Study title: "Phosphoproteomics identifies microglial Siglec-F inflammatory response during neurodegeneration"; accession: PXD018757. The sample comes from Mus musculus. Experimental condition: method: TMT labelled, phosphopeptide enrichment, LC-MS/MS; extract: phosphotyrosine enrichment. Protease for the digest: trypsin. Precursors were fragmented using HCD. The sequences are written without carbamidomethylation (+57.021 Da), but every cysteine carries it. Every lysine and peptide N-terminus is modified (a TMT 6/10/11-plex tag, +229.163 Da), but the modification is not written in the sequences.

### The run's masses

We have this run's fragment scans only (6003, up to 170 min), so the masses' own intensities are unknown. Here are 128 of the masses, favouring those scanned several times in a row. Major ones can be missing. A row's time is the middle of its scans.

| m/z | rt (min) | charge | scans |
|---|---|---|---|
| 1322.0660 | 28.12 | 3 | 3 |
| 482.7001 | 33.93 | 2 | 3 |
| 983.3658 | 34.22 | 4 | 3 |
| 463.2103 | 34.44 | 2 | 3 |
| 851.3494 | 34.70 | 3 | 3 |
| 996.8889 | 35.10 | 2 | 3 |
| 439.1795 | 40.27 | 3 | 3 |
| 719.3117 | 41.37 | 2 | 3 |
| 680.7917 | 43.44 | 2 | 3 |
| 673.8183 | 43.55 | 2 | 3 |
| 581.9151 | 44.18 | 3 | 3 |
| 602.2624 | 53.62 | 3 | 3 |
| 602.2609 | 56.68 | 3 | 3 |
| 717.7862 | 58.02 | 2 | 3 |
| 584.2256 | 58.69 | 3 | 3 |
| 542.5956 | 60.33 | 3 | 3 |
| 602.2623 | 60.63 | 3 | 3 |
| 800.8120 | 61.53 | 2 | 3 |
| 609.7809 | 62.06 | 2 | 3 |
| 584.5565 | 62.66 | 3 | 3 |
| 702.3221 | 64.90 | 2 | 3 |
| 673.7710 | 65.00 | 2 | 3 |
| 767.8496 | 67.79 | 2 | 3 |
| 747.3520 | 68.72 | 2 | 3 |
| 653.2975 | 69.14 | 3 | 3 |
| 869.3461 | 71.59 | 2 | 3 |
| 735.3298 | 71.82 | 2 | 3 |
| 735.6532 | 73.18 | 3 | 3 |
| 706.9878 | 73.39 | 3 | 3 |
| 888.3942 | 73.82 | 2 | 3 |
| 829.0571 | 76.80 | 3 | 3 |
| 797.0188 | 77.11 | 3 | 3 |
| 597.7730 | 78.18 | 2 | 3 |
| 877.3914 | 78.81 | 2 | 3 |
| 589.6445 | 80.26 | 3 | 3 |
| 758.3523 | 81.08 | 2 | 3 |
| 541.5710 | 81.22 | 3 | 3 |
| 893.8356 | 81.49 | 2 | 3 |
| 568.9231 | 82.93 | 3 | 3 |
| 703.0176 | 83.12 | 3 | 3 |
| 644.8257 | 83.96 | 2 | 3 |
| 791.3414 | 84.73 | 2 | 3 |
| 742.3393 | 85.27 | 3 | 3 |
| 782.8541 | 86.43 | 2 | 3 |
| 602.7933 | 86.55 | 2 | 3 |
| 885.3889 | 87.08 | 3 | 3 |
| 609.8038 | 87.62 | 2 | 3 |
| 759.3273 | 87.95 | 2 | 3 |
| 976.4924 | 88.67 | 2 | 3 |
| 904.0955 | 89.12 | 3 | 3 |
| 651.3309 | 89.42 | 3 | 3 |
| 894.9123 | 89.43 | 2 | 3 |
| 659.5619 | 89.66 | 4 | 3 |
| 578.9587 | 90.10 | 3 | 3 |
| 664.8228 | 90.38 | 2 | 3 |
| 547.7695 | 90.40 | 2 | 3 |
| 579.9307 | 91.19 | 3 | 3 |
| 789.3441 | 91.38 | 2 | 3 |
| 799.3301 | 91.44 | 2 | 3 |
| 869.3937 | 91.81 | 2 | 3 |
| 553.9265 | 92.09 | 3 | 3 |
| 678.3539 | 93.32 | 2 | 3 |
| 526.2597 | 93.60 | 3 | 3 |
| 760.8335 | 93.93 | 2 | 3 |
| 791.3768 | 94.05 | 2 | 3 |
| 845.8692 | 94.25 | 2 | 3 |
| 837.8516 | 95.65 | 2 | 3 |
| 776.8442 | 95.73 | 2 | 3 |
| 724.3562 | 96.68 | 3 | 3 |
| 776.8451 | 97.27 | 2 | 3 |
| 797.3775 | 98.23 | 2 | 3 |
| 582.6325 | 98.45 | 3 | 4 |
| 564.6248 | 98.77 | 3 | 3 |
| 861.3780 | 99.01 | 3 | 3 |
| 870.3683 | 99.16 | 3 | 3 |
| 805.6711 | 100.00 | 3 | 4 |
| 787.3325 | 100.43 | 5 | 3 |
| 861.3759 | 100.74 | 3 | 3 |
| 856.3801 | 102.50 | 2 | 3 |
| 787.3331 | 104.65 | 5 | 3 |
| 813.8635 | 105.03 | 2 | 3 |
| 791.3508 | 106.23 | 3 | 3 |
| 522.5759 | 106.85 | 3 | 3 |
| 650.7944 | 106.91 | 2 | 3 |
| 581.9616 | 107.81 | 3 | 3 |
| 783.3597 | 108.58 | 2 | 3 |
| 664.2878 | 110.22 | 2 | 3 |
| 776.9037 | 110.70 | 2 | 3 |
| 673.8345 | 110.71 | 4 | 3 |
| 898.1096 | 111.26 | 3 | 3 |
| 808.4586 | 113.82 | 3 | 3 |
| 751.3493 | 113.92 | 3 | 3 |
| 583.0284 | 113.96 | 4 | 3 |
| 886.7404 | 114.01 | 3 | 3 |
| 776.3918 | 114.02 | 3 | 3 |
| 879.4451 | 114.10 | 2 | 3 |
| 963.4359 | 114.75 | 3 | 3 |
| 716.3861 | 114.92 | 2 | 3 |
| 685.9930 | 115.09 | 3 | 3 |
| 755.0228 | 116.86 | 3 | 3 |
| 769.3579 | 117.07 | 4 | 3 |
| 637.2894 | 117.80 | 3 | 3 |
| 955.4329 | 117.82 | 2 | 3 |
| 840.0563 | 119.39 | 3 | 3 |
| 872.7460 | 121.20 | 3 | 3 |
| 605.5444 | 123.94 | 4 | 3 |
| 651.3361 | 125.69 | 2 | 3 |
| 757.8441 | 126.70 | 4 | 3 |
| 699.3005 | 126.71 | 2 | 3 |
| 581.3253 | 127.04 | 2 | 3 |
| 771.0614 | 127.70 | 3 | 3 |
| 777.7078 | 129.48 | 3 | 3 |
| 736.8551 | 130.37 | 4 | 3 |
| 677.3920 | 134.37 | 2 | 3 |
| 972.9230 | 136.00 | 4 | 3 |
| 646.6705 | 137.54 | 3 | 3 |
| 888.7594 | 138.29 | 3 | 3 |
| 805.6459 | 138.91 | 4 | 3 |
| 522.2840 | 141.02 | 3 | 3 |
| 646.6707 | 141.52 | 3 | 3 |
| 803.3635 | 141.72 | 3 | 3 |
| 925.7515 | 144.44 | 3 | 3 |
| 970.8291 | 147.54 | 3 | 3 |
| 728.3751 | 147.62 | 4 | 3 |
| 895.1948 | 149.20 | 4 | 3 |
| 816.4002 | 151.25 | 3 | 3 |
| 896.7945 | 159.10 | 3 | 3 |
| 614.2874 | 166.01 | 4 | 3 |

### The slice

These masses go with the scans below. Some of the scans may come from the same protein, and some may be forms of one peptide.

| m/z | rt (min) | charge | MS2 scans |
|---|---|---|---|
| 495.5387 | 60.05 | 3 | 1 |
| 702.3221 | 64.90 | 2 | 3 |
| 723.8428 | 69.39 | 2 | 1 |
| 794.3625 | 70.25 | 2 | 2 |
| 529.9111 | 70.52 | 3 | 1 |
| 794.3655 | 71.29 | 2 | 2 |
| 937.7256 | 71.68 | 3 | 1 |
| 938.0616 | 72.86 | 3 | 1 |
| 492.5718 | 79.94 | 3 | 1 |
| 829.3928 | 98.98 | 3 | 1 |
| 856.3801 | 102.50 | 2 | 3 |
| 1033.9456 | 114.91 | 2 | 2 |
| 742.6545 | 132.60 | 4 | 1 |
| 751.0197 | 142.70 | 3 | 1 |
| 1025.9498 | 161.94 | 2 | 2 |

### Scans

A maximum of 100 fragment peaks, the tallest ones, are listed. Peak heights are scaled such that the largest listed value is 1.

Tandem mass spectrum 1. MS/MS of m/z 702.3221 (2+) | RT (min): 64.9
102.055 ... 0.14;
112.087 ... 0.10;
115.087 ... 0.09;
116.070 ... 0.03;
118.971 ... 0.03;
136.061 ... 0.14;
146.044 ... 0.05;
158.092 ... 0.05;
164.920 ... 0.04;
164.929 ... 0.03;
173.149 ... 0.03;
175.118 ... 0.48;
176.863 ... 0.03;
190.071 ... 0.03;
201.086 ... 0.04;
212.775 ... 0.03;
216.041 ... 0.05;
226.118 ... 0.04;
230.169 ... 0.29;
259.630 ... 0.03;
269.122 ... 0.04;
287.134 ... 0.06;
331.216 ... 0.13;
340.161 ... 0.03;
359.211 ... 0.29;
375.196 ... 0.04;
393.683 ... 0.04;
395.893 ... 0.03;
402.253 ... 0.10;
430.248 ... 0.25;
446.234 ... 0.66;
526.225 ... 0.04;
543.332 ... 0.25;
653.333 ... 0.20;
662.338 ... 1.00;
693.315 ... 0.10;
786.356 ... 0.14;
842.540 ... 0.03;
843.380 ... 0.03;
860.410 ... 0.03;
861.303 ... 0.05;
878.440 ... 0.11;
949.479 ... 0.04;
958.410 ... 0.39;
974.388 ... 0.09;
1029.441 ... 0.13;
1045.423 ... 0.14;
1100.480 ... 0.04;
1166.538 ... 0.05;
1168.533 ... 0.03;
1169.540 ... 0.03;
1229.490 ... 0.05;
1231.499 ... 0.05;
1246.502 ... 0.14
Peptide: EALY[Phospho]GDAAER (almost certain)
From: Voltage-dependent P/Q-type calcium channel subunit alpha-1A (Cacna1a, P97445)
Fragment annotation: {"E immonium": 102.055, "R-NH3 immonium": 112.087, "y1-NH3": 158.092, "y1": 175.118, "int(AE)": 201.086, "Y(ph) immonium": 216.041, "intact tag": 230.169, "y2-NH3": 287.134, "a1": 331.216, "b1": 359.211, "y3": 375.196, "a2": 402.253, "b2": 430.248, "y4": 446.234, "b3": 543.332, "precursor-H3PO4(2+)": 653.333, "precursor-H2O(2+)": 693.315, "b4": 786.356, "b5": 843.380, "y7": 861.303, "b6": 958.410, "y8": 974.388, "b7": 1029.441, "y9": 1045.423, "b8": 1100.480}

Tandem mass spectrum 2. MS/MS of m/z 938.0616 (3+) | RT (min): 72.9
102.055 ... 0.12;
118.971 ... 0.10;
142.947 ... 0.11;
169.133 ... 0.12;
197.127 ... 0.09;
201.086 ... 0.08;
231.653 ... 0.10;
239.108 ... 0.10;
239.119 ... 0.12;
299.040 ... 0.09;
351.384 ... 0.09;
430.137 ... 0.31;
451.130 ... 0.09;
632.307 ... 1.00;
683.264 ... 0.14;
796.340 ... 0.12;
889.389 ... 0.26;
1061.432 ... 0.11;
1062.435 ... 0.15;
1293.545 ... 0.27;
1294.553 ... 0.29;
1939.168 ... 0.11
Peptide: SEGEPCGDEGAEAPVEGDIHY[Phospho]QR isolated at M+1 (highly likely)
From: Vesicular inhibitory amino acid transporter (Slc32a1, O35633)
Fragment annotation: {"E immonium": 102.055, "int(PV-CO)": 169.133, "int(PV)": 197.127, "int(AE)": 201.086, "int(PCGD)": 430.137, "b4": 632.307, "y4": 683.264, "y5": 796.340, "b6": 889.389, "b8": 1061.432, "b8+i": 1062.435, "y10": 1293.545, "y10+i": 1294.553}

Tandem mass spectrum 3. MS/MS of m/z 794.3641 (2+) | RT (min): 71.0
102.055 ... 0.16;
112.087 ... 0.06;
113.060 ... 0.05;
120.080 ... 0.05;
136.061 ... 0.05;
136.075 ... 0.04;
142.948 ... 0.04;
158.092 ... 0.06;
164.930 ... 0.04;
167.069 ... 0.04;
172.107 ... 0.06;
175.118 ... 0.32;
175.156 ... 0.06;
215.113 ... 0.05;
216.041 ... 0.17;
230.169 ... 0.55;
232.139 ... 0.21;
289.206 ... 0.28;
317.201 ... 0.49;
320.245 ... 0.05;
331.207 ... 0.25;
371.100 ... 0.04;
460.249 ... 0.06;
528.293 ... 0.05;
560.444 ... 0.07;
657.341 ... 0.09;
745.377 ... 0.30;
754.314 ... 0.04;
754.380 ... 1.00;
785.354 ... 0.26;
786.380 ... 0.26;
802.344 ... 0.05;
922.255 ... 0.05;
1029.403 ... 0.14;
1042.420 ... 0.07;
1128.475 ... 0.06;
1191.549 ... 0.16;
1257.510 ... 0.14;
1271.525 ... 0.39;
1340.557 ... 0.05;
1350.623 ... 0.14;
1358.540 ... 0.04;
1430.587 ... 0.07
Peptide: SPNEEY[Phospho]VEVGR (almost certain)
From: cAMP-dependent protein kinase type I-beta regulatory subunit (Prkar1b, P12849)
Fragment annotation: {"E immonium": 102.055, "R-NH3 immonium": 112.087, "Y immonium": 136.075, "y1-NH3": 158.092, "y1": 175.118, "y2-NH3": 215.113, "Y(ph) immonium": 216.041, "intact tag": 230.169, "y2": 232.139, "a1": 289.206, "b1": 317.201, "y3": 331.207, "y4": 460.249, "b3": 528.293, "b4": 657.341, "precursor-H3PO4(2+)": 745.377, "precursor-H2O(2+)": 785.354, "b5": 786.380, "y6": 802.344, "b6": 1029.403, "y8-H2O": 1042.420, "b7": 1128.475, "b8": 1257.510, "y10": 1271.525}

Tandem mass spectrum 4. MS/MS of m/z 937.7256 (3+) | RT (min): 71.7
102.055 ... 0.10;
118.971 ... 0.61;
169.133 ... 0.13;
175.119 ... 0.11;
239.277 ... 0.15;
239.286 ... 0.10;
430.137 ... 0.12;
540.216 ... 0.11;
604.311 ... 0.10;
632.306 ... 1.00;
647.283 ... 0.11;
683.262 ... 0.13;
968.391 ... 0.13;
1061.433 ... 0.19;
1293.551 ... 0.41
Peptide: SEGEPCGDEGAEAPVEGDIHY[Phospho]QR (highly likely)
From: Vesicular inhibitory amino acid transporter (Slc32a1, O35633)
Fragment annotation: {"E immonium": 102.055, "y1": 175.119, "int(PCGD)": 430.137, "y8-H2O(2+)": 540.216, "a4": 604.311, "b4": 632.306, "y10(2+)": 647.283, "y4": 683.262, "y7": 968.391, "b8": 1061.433, "y10": 1293.551}

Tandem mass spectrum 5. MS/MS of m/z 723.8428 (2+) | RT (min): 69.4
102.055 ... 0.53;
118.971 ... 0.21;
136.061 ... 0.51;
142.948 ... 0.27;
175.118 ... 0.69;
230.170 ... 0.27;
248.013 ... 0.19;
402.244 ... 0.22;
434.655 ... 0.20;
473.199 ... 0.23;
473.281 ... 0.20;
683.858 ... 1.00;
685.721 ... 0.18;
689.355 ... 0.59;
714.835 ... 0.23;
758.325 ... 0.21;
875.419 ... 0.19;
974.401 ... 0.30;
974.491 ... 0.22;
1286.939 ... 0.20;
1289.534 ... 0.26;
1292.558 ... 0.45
Peptide: Y[Phospho]VGESEANIR (almost certain)
From: Vesicle-fusing ATPase (Nsf, P46460)
Fragment annotation: {"E immonium": 102.055, "y1": 175.118, "intact tag": 230.170, "y3": 402.244, "b1": 473.199, "y4": 473.281, "y6": 689.355, "precursor-H2O(2+)": 714.835, "b4": 758.325, "y8": 875.419, "b6": 974.401, "y9": 974.491}

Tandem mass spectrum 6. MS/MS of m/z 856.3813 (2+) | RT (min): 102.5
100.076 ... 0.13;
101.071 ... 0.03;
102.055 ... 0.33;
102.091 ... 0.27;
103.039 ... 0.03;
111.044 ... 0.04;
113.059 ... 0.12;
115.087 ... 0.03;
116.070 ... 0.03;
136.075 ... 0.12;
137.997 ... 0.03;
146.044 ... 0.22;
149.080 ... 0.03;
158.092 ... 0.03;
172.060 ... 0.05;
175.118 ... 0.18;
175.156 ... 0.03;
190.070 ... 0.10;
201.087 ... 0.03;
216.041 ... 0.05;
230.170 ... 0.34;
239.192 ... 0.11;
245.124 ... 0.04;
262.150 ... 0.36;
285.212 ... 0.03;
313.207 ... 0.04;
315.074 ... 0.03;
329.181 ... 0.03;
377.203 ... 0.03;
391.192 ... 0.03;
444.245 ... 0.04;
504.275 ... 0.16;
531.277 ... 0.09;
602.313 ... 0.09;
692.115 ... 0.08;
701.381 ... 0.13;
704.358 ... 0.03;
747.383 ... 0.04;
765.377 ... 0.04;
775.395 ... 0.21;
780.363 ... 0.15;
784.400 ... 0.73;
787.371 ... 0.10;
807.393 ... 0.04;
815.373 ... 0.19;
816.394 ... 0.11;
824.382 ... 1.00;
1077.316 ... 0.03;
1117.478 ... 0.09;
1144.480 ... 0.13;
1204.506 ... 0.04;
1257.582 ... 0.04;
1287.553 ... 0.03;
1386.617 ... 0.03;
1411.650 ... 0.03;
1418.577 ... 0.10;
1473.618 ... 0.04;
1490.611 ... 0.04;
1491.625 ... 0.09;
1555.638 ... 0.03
Peptide: M[Oxidation]MSAVY[Phospho]AELESR (highly likely)
From: Delphilin (Grid2ip, Q0QWG9)
Fragment annotation: {"E immonium": 102.055, "Y immonium": 136.075, "y1-NH3": 158.092, "y1": 175.118, "Y(ph) immonium": 216.041, "intact tag": 230.170, "y2-NH3": 245.124, "y2": 262.150, "b1": 377.203, "y3": 391.192, "b2-CH4SO": 444.245, "y4": 504.275, "b3-CH4SO": 531.277, "b4-CH4SO": 602.313, "b5-CH4SO": 701.381, "y6": 704.358, "b5": 765.377, "precursor-H3PO4(2+)": 807.393, "precursor-CH4SO(2+)": 824.382, "y9": 1117.478, "y10": 1204.506, "b10-CH4SO": 1386.617}

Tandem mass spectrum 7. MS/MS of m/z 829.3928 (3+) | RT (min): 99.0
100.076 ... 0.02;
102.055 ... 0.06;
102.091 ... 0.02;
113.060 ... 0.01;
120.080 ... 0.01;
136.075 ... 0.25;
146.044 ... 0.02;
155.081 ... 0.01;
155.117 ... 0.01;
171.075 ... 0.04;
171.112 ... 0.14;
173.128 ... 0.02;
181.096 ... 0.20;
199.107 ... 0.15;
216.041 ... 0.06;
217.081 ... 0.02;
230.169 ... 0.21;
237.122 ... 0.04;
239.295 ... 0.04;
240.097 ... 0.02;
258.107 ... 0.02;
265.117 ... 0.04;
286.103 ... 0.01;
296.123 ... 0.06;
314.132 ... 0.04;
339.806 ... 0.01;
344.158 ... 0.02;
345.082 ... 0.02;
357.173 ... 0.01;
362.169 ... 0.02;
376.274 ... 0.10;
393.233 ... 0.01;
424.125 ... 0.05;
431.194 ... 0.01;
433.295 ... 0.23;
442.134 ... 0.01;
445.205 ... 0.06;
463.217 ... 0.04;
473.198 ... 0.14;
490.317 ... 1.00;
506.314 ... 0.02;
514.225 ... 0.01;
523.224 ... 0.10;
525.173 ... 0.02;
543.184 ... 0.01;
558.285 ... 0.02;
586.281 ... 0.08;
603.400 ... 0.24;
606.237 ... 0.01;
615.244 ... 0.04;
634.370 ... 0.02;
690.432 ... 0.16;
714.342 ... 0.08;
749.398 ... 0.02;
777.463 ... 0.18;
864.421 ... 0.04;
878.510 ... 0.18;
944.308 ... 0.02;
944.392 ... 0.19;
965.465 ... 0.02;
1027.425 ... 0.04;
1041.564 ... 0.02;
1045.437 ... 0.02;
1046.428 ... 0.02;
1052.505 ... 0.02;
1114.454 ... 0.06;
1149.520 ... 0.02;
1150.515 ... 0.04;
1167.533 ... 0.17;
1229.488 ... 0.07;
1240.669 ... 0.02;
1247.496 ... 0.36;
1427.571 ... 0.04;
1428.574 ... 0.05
Peptide: Y[Phospho]LQDDTSDPTYTSSLGGK (almost certain)
From: Ephrin type-B receptor 1 (Ephb1, Q8CBF3)
Fragment annotation: {"Y immonium": 136.075, "int(LG)": 171.112, "int(PT-H2O)": 181.096, "int(PT)": 199.107, "Y(ph) immonium": 216.041, "int(DT)": 217.081, "intact tag": 230.169, "int(TY-CO)": 237.122, "int(TY)": 265.117, "int(DPT-H2O)": 296.123, "int(DPT)": 314.132, "int(PTY-H2O)": 344.158, "int(LQD)": 357.173, "int(PTY)": 362.169, "y1": 376.274, "y2": 433.295, "a1": 445.205, "int(PTYT)": 463.217, "b1": 473.198, "y3": 490.317, "a2": 558.285, "b2": 586.281, "y4": 603.400, "y5": 690.432, "b3": 714.342, "y6": 777.463, "y7": 878.510, "b5": 944.392, "b6-H2O": 1027.425, "y8": 1041.564, "b6": 1045.437, "b7-H2O": 1114.454, "b8-H2O": 1229.488, "b8": 1247.496, "b10-NH3": 1428.574}

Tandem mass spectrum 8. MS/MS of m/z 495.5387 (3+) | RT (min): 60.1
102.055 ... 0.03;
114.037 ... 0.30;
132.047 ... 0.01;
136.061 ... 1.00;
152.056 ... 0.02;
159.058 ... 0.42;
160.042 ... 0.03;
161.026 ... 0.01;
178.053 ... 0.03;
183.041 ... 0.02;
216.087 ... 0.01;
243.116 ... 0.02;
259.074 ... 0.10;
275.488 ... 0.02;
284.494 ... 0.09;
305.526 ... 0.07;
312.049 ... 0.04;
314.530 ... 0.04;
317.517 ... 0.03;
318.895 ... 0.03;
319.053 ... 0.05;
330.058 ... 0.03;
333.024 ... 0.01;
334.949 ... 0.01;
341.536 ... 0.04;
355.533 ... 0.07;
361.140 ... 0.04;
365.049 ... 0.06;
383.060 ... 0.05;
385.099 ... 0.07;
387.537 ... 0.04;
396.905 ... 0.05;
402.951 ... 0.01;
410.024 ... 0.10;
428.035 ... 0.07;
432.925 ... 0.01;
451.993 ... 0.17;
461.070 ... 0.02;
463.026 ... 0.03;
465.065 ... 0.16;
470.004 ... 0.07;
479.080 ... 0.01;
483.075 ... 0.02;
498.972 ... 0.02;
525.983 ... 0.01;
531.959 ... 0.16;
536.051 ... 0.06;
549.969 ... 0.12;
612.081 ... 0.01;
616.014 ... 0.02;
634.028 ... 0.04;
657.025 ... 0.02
Peptide: no peptide assigned

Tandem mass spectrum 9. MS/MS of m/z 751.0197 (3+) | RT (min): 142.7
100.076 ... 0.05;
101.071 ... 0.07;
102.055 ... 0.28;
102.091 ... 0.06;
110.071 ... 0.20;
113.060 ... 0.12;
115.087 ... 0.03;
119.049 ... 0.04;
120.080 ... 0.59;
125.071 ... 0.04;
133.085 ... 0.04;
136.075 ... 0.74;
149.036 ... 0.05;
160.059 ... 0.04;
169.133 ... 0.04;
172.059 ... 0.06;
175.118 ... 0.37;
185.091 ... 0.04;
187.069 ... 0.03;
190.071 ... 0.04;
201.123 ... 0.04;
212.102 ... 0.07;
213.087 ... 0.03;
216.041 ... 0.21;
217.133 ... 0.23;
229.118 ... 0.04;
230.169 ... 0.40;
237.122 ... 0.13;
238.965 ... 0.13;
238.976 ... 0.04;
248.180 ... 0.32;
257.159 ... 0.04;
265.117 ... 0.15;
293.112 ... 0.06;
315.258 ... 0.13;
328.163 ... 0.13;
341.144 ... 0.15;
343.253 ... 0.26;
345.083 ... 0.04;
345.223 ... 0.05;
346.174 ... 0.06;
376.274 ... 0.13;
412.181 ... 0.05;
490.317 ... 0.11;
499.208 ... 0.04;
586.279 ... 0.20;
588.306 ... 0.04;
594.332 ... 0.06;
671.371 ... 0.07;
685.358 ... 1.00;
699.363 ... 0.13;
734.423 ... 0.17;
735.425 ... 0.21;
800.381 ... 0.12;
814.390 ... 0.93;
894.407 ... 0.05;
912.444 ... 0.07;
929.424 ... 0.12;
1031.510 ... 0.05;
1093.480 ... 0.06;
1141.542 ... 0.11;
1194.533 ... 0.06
Peptide: IY[Phospho]IDPFTYEDPNEAVR (almost certain)
From: Ephrin type-B receptor 1 (Ephb1, Q8CBF3) (or a close relative)
Fragment annotation: {"E immonium": 102.055, "F immonium": 120.080, "Y immonium": 136.075, "y1": 175.118, "int(DP-CO)": 185.091, "int(ID-CO)": 201.123, "int(PN)": 212.102, "int(DP)": 213.087, "Y(ph) immonium": 216.041, "int(ID)": 229.118, "intact tag": 230.169, "int(TY-CO)": 237.122, "y2-NH3": 257.159, "int(TY)": 265.117, "int(YE)": 293.112, "a1": 315.258, "int(PFT-H2O)": 328.163, "int(PNE)": 341.144, "b1": 343.253, "y3": 345.223, "int(PFT)": 346.174, "int(FTY)": 412.181, "b2": 586.279, "y5": 588.306, "a3": 671.371, "y6": 685.358, "b3": 699.363, "y7": 800.381, "b4": 814.390, "y8": 929.424, "b7-H2O": 1141.542}

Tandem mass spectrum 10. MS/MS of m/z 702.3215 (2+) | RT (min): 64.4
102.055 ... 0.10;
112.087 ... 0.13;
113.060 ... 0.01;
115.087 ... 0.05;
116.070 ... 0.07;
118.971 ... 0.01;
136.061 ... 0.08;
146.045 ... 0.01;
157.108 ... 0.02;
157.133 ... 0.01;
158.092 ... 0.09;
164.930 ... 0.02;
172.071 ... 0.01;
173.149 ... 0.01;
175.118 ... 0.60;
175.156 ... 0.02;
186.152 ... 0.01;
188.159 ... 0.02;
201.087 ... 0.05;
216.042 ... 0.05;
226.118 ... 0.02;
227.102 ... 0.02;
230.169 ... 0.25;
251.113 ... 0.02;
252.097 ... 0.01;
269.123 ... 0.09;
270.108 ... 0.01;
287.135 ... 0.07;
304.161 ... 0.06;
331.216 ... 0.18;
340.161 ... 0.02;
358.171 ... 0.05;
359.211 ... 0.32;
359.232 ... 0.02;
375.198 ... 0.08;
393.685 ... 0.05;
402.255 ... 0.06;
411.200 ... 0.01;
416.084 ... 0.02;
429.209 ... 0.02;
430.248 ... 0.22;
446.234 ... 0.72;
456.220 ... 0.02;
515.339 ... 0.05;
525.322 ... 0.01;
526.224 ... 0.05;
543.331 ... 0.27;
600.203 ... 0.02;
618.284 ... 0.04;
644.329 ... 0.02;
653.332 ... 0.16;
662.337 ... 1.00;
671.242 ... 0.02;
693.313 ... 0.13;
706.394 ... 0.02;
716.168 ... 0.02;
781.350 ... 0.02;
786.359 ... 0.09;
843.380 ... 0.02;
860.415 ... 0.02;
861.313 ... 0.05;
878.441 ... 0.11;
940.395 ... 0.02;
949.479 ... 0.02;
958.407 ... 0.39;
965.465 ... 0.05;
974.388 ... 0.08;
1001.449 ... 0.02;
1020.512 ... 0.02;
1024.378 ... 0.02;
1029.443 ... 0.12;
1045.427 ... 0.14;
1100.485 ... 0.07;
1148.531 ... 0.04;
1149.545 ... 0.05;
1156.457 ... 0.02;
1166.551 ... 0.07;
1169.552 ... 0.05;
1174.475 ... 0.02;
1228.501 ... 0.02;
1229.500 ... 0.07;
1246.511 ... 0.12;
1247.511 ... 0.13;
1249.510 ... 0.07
Same precursor as scan 1. The peaks in common include that scan's b7, b8, y1, y3, y4, y7, y8 and y9.
Peptide: EALY[Phospho]GDAAER (almost certain)
From: Voltage-dependent P/Q-type calcium channel subunit alpha-1A (Cacna1a, P97445)
Fragment annotation: {"E immonium": 102.055, "R-NH3 immonium": 112.087, "y1-H2O": 157.108, "y1-NH3": 158.092, "y1": 175.118, "int(AE)": 201.087, "Y(ph) immonium": 216.042, "intact tag": 230.169, "y2-NH3": 287.135, "y2": 304.161, "a1": 331.216, "y3-NH3": 358.171, "b1": 359.211, "y3": 375.198, "a2": 402.255, "int(Y[Phospho]GD)": 416.084, "y4-NH3": 429.209, "b2": 430.248, "y4": 446.234, "a3": 515.339, "b3-H2O": 525.322, "b3": 543.331, "y6": 618.284, "precursor-H3PO4(2+)": 653.332, "precursor-H2O(2+)": 693.313, "b4": 786.359, "b5": 843.380, "y7": 861.313, "b6-H2O": 940.395, "b6": 958.407, "y8": 974.388, "a7": 1001.449, "b7": 1029.443, "y9": 1045.427, "b8": 1100.485}

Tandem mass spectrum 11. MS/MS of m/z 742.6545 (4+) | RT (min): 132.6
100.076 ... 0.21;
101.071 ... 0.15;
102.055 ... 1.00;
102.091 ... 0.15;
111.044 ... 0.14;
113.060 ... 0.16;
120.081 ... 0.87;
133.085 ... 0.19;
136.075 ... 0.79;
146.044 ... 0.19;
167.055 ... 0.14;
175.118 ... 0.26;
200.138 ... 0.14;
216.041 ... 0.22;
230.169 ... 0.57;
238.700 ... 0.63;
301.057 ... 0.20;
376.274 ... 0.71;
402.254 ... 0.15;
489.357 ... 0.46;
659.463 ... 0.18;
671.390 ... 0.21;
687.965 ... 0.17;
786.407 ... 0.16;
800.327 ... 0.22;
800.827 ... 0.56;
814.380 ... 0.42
Peptide: not identified

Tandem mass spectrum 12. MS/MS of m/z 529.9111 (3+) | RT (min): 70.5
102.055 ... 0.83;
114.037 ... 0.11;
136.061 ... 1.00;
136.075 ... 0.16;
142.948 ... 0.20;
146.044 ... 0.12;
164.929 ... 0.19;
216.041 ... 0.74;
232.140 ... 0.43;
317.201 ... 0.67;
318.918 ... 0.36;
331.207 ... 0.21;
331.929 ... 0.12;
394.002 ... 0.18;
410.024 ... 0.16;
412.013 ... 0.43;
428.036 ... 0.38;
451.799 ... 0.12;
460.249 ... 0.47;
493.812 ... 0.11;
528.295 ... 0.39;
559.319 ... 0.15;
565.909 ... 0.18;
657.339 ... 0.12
The same neutral mass as scan 3, at another charge. The peaks in common include that scan's b1, b3, b4, y2, y3 and y4.
Peptide: SPNEEY[Phospho]VEVGR (almost certain)
From: cAMP-dependent protein kinase type I-beta regulatory subunit (Prkar1b, P12849)
Fragment annotation: {"E immonium": 102.055, "Y immonium": 136.075, "Y(ph) immonium": 216.041, "y2": 232.140, "b1": 317.201, "y3": 331.207, "y4": 460.249, "b3": 528.295, "y5": 559.319, "b4": 657.339}

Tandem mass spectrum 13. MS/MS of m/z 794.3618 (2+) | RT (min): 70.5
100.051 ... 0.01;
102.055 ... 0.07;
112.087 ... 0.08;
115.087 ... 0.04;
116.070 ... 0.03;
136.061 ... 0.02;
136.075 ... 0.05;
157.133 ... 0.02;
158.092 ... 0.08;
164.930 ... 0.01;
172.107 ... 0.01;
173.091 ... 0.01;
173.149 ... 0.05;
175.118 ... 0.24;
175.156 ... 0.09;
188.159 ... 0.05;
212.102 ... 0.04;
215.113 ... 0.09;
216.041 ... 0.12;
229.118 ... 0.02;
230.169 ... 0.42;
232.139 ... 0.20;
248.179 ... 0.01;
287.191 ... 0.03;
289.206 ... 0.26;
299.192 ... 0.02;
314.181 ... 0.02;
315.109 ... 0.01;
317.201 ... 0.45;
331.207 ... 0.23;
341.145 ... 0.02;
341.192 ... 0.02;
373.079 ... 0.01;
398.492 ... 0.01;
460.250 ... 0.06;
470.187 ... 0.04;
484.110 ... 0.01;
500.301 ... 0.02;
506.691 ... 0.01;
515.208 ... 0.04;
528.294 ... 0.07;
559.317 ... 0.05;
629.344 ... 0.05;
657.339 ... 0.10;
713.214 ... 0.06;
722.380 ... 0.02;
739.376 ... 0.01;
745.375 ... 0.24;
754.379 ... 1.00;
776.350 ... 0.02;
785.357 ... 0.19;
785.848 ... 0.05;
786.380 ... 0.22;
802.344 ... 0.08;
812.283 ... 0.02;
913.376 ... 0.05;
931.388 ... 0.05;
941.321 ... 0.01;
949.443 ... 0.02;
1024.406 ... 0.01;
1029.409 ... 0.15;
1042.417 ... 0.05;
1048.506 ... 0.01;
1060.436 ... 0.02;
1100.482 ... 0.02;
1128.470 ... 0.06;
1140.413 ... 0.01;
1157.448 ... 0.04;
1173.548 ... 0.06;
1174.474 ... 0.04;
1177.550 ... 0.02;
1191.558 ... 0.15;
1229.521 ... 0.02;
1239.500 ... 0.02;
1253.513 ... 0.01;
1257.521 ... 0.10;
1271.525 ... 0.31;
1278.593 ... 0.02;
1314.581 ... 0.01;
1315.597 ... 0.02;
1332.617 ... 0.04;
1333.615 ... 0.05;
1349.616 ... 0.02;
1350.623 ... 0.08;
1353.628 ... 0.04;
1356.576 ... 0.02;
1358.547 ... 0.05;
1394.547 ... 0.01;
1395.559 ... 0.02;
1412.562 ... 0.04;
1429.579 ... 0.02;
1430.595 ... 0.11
The same neutral mass as scan 12, in a different charge state and at about the same time. Shared peaks include scan 12's b1, b3, b4, y2, y3, y4 and y5.
Peptide: SPNEEY[Phospho]VEVGR (almost certain)
From: cAMP-dependent protein kinase type I-beta regulatory subunit (Prkar1b, P12849)
Fragment annotation: {"E immonium": 102.055, "R-NH3 immonium": 112.087, "Y immonium": 136.075, "y1-NH3": 158.092, "y1": 175.118, "int(PN)": 212.102, "y2-NH3": 215.113, "Y(ph) immonium": 216.041, "int(VE)": 229.118, "intact tag": 230.169, "y2": 232.139, "a1": 289.206, "y3-NH3": 314.181, "b1": 317.201, "y3": 331.207, "int(PNE)": 341.145, "int(EY[Phospho])": 373.079, "y4": 460.250, "int(PNEE)": 470.187, "a3": 500.301, "b3": 528.294, "y5": 559.317, "a4": 629.344, "b4": 657.339, "int(PNEEY[Phospho])": 713.214, "precursor-H3PO4(2+)": 745.375, "precursor-H2O(2+)": 785.357, "precursor-NH3(2+)": 785.848, "b5": 786.380, "y6": 802.344, "int(PNEEY[Phospho]V)": 812.283, "y7-H2O": 913.376, "y7": 931.388, "b6": 1029.409, "y8-H2O": 1042.417, "y8": 1060.436, "a7": 1100.482, "b7": 1128.470, "y9-NH3": 1157.448, "y9": 1174.474, "a8": 1229.521, "b8-H2O": 1239.500, "y10-H2O": 1253.513, "b8": 1257.521, "y10": 1271.525, "b9": 1356.576}

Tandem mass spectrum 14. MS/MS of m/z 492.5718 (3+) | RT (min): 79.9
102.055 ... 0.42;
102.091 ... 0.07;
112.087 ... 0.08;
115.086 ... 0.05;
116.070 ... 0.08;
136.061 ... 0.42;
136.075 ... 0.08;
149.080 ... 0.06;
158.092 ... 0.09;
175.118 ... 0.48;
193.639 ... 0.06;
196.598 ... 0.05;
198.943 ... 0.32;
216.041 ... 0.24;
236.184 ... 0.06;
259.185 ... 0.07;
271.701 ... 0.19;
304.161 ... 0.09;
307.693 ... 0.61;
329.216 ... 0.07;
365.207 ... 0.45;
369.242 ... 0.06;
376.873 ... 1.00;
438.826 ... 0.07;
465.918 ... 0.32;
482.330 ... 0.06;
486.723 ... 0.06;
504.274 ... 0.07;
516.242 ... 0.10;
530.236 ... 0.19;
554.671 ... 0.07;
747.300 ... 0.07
Peptide: RLDDY[Phospho]SLER (almost certain)
From: Voltage-dependent P/Q-type calcium channel subunit alpha-1A (Cacna1a, P97445)
Fragment annotation: {"E immonium": 102.055, "R-NH3 immonium": 112.087, "Y immonium": 136.075, "y1-NH3": 158.092, "y1": 175.118, "b1(2+)": 193.639, "Y(ph) immonium": 216.041, "y2": 304.161, "b3(2+)": 307.693, "b4(2+)": 365.207, "b2-NH3": 482.330, "b5(2+)": 486.723, "y4": 504.274, "b6(2+)": 530.236, "y5": 747.300}

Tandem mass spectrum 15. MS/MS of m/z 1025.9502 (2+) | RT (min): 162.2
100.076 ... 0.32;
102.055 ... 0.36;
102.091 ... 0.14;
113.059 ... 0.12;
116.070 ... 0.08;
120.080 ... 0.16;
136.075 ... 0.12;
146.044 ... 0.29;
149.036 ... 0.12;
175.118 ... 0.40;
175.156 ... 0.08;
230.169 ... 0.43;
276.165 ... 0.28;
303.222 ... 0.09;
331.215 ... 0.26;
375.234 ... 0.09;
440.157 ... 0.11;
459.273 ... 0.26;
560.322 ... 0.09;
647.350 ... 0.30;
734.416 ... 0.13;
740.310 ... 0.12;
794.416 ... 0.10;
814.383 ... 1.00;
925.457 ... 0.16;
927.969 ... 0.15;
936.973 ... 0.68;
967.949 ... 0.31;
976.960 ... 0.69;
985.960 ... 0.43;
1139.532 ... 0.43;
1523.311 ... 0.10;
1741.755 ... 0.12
Peptide: TAGTSFMMT[Phospho]PY[Phospho]VVTR (almost certain)
From: Mitogen-activated protein kinase 8 (Mapk8, Q91Y86) (or a close relative)
Fragment annotation: {"F immonium": 120.080, "Y immonium": 136.075, "y1": 175.118, "intact tag": 230.169, "y2": 276.165, "a1": 303.222, "b1": 331.215, "y3": 375.234, "int(PY[Phospho]V)": 440.157, "b3": 459.273, "b4": 560.322, "b5": 647.350, "b6": 794.416, "y6": 814.383, "b7": 925.457, "precursor-H3PO4(2+)": 976.960, "b9-H3PO4": 1139.532}

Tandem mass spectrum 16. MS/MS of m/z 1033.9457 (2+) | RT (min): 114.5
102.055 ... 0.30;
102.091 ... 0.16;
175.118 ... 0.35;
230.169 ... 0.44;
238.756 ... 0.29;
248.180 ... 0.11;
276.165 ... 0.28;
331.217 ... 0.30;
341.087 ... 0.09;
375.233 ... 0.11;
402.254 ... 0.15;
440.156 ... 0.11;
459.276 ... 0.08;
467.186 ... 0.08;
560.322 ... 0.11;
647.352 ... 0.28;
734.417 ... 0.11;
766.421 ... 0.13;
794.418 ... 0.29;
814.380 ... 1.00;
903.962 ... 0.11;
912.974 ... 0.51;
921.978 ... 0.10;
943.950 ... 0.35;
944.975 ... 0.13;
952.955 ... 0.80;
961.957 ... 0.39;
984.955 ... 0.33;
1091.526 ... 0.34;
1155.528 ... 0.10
Relative to scan 15, this peptide measures about 15.99 Da heavier. Recurring here: scan 15's b3, b4, b5, b6, y1, y2, y3 and y6.
Peptide: TAGTSFM[Oxidation]MT[Phospho]PY[Phospho]VVTR (more likely than not); or TAGTSFMM[Oxidation]T[Phospho]PY[Phospho]VVTR (less likely)
Same sequence; the site is what is uncertain.
From: Mitogen-activated protein kinase 8 (Mapk8, Q91Y86) (or a close relative)
Fragment annotation under the best match: {"y1": 175.118, "intact tag": 230.169, "y2": 276.165, "b1": 331.217, "int(PY[Phospho])": 341.087, "y3": 375.233, "b2": 402.254, "int(PY[Phospho]V)": 440.156, "b3": 459.276, "b4": 560.322, "b5": 647.352, "a6": 766.421, "b6": 794.418, "y6": 814.380, "precursor-H3PO4(2+)": 984.955, "b9-H3PO4": 1155.528}

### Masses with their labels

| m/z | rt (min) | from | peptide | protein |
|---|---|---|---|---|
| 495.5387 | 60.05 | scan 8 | unassigned | - |
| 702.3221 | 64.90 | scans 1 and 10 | EALY[Phospho]GDAAER | Cacna1a |
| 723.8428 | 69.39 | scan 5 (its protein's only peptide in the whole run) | Y[Phospho]VGESEANIR | Nsf (rests on one peptide) |
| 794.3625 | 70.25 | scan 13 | SPNEEY[Phospho]VEVGR | Prkar1b |
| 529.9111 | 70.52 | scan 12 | SPNEEY[Phospho]VEVGR | Prkar1b |
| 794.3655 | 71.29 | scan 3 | SPNEEY[Phospho]VEVGR | Prkar1b |
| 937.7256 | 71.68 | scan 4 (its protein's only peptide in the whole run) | SEGEPCGDEGAEAPVEGDIHY[Phospho]QR | Slc32a1 (rests on one peptide) |
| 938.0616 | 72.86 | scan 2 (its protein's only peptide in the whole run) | SEGEPCGDEGAEAPVEGDIHY[Phospho]QR isolated at M+1 | Slc32a1 (rests on one peptide) |
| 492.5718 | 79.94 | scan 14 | RLDDY[Phospho]SLER | Cacna1a |
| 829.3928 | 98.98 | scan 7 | Y[Phospho]LQDDTSDPTYTSSLGGK | Ephb1 |
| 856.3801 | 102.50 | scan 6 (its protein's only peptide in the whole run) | M[Oxidation]MSAVY[Phospho]AELESR | Grid2ip (rests on one peptide) |
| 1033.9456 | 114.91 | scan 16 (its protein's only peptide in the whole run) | TAGTSFM[Oxidation]MT[Phospho]PY[Phospho]VVTR (site uncertain) | Mapk8 (or a close relative) (rests on one peptide) |
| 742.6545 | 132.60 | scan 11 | unassigned | - |
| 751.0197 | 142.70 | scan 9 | IY[Phospho]IDPFTYEDPNEAVR | Ephb1 (or a close relative) |
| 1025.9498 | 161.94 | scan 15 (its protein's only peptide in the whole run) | TAGTSFMMT[Phospho]PY[Phospho]VVTR | Mapk8 (or a close relative) (rests on one peptide) |

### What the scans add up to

- Scans 1, 10 and 14: 2 peptides of Voltage-dependent P/Q-type calcium channel subunit alpha-1A (Cacna1a, P97445). These scans cover residues 794-803 and 2086-2094 of its 2368 residues.
- Scans 7 and 9: 2 peptides of Ephrin type-B receptor 1 (Ephb1, Q8CBF3). These scans cover residues 593-608 and 768-785 of its 984 residues. 1 of the peptides could also come from a close relative.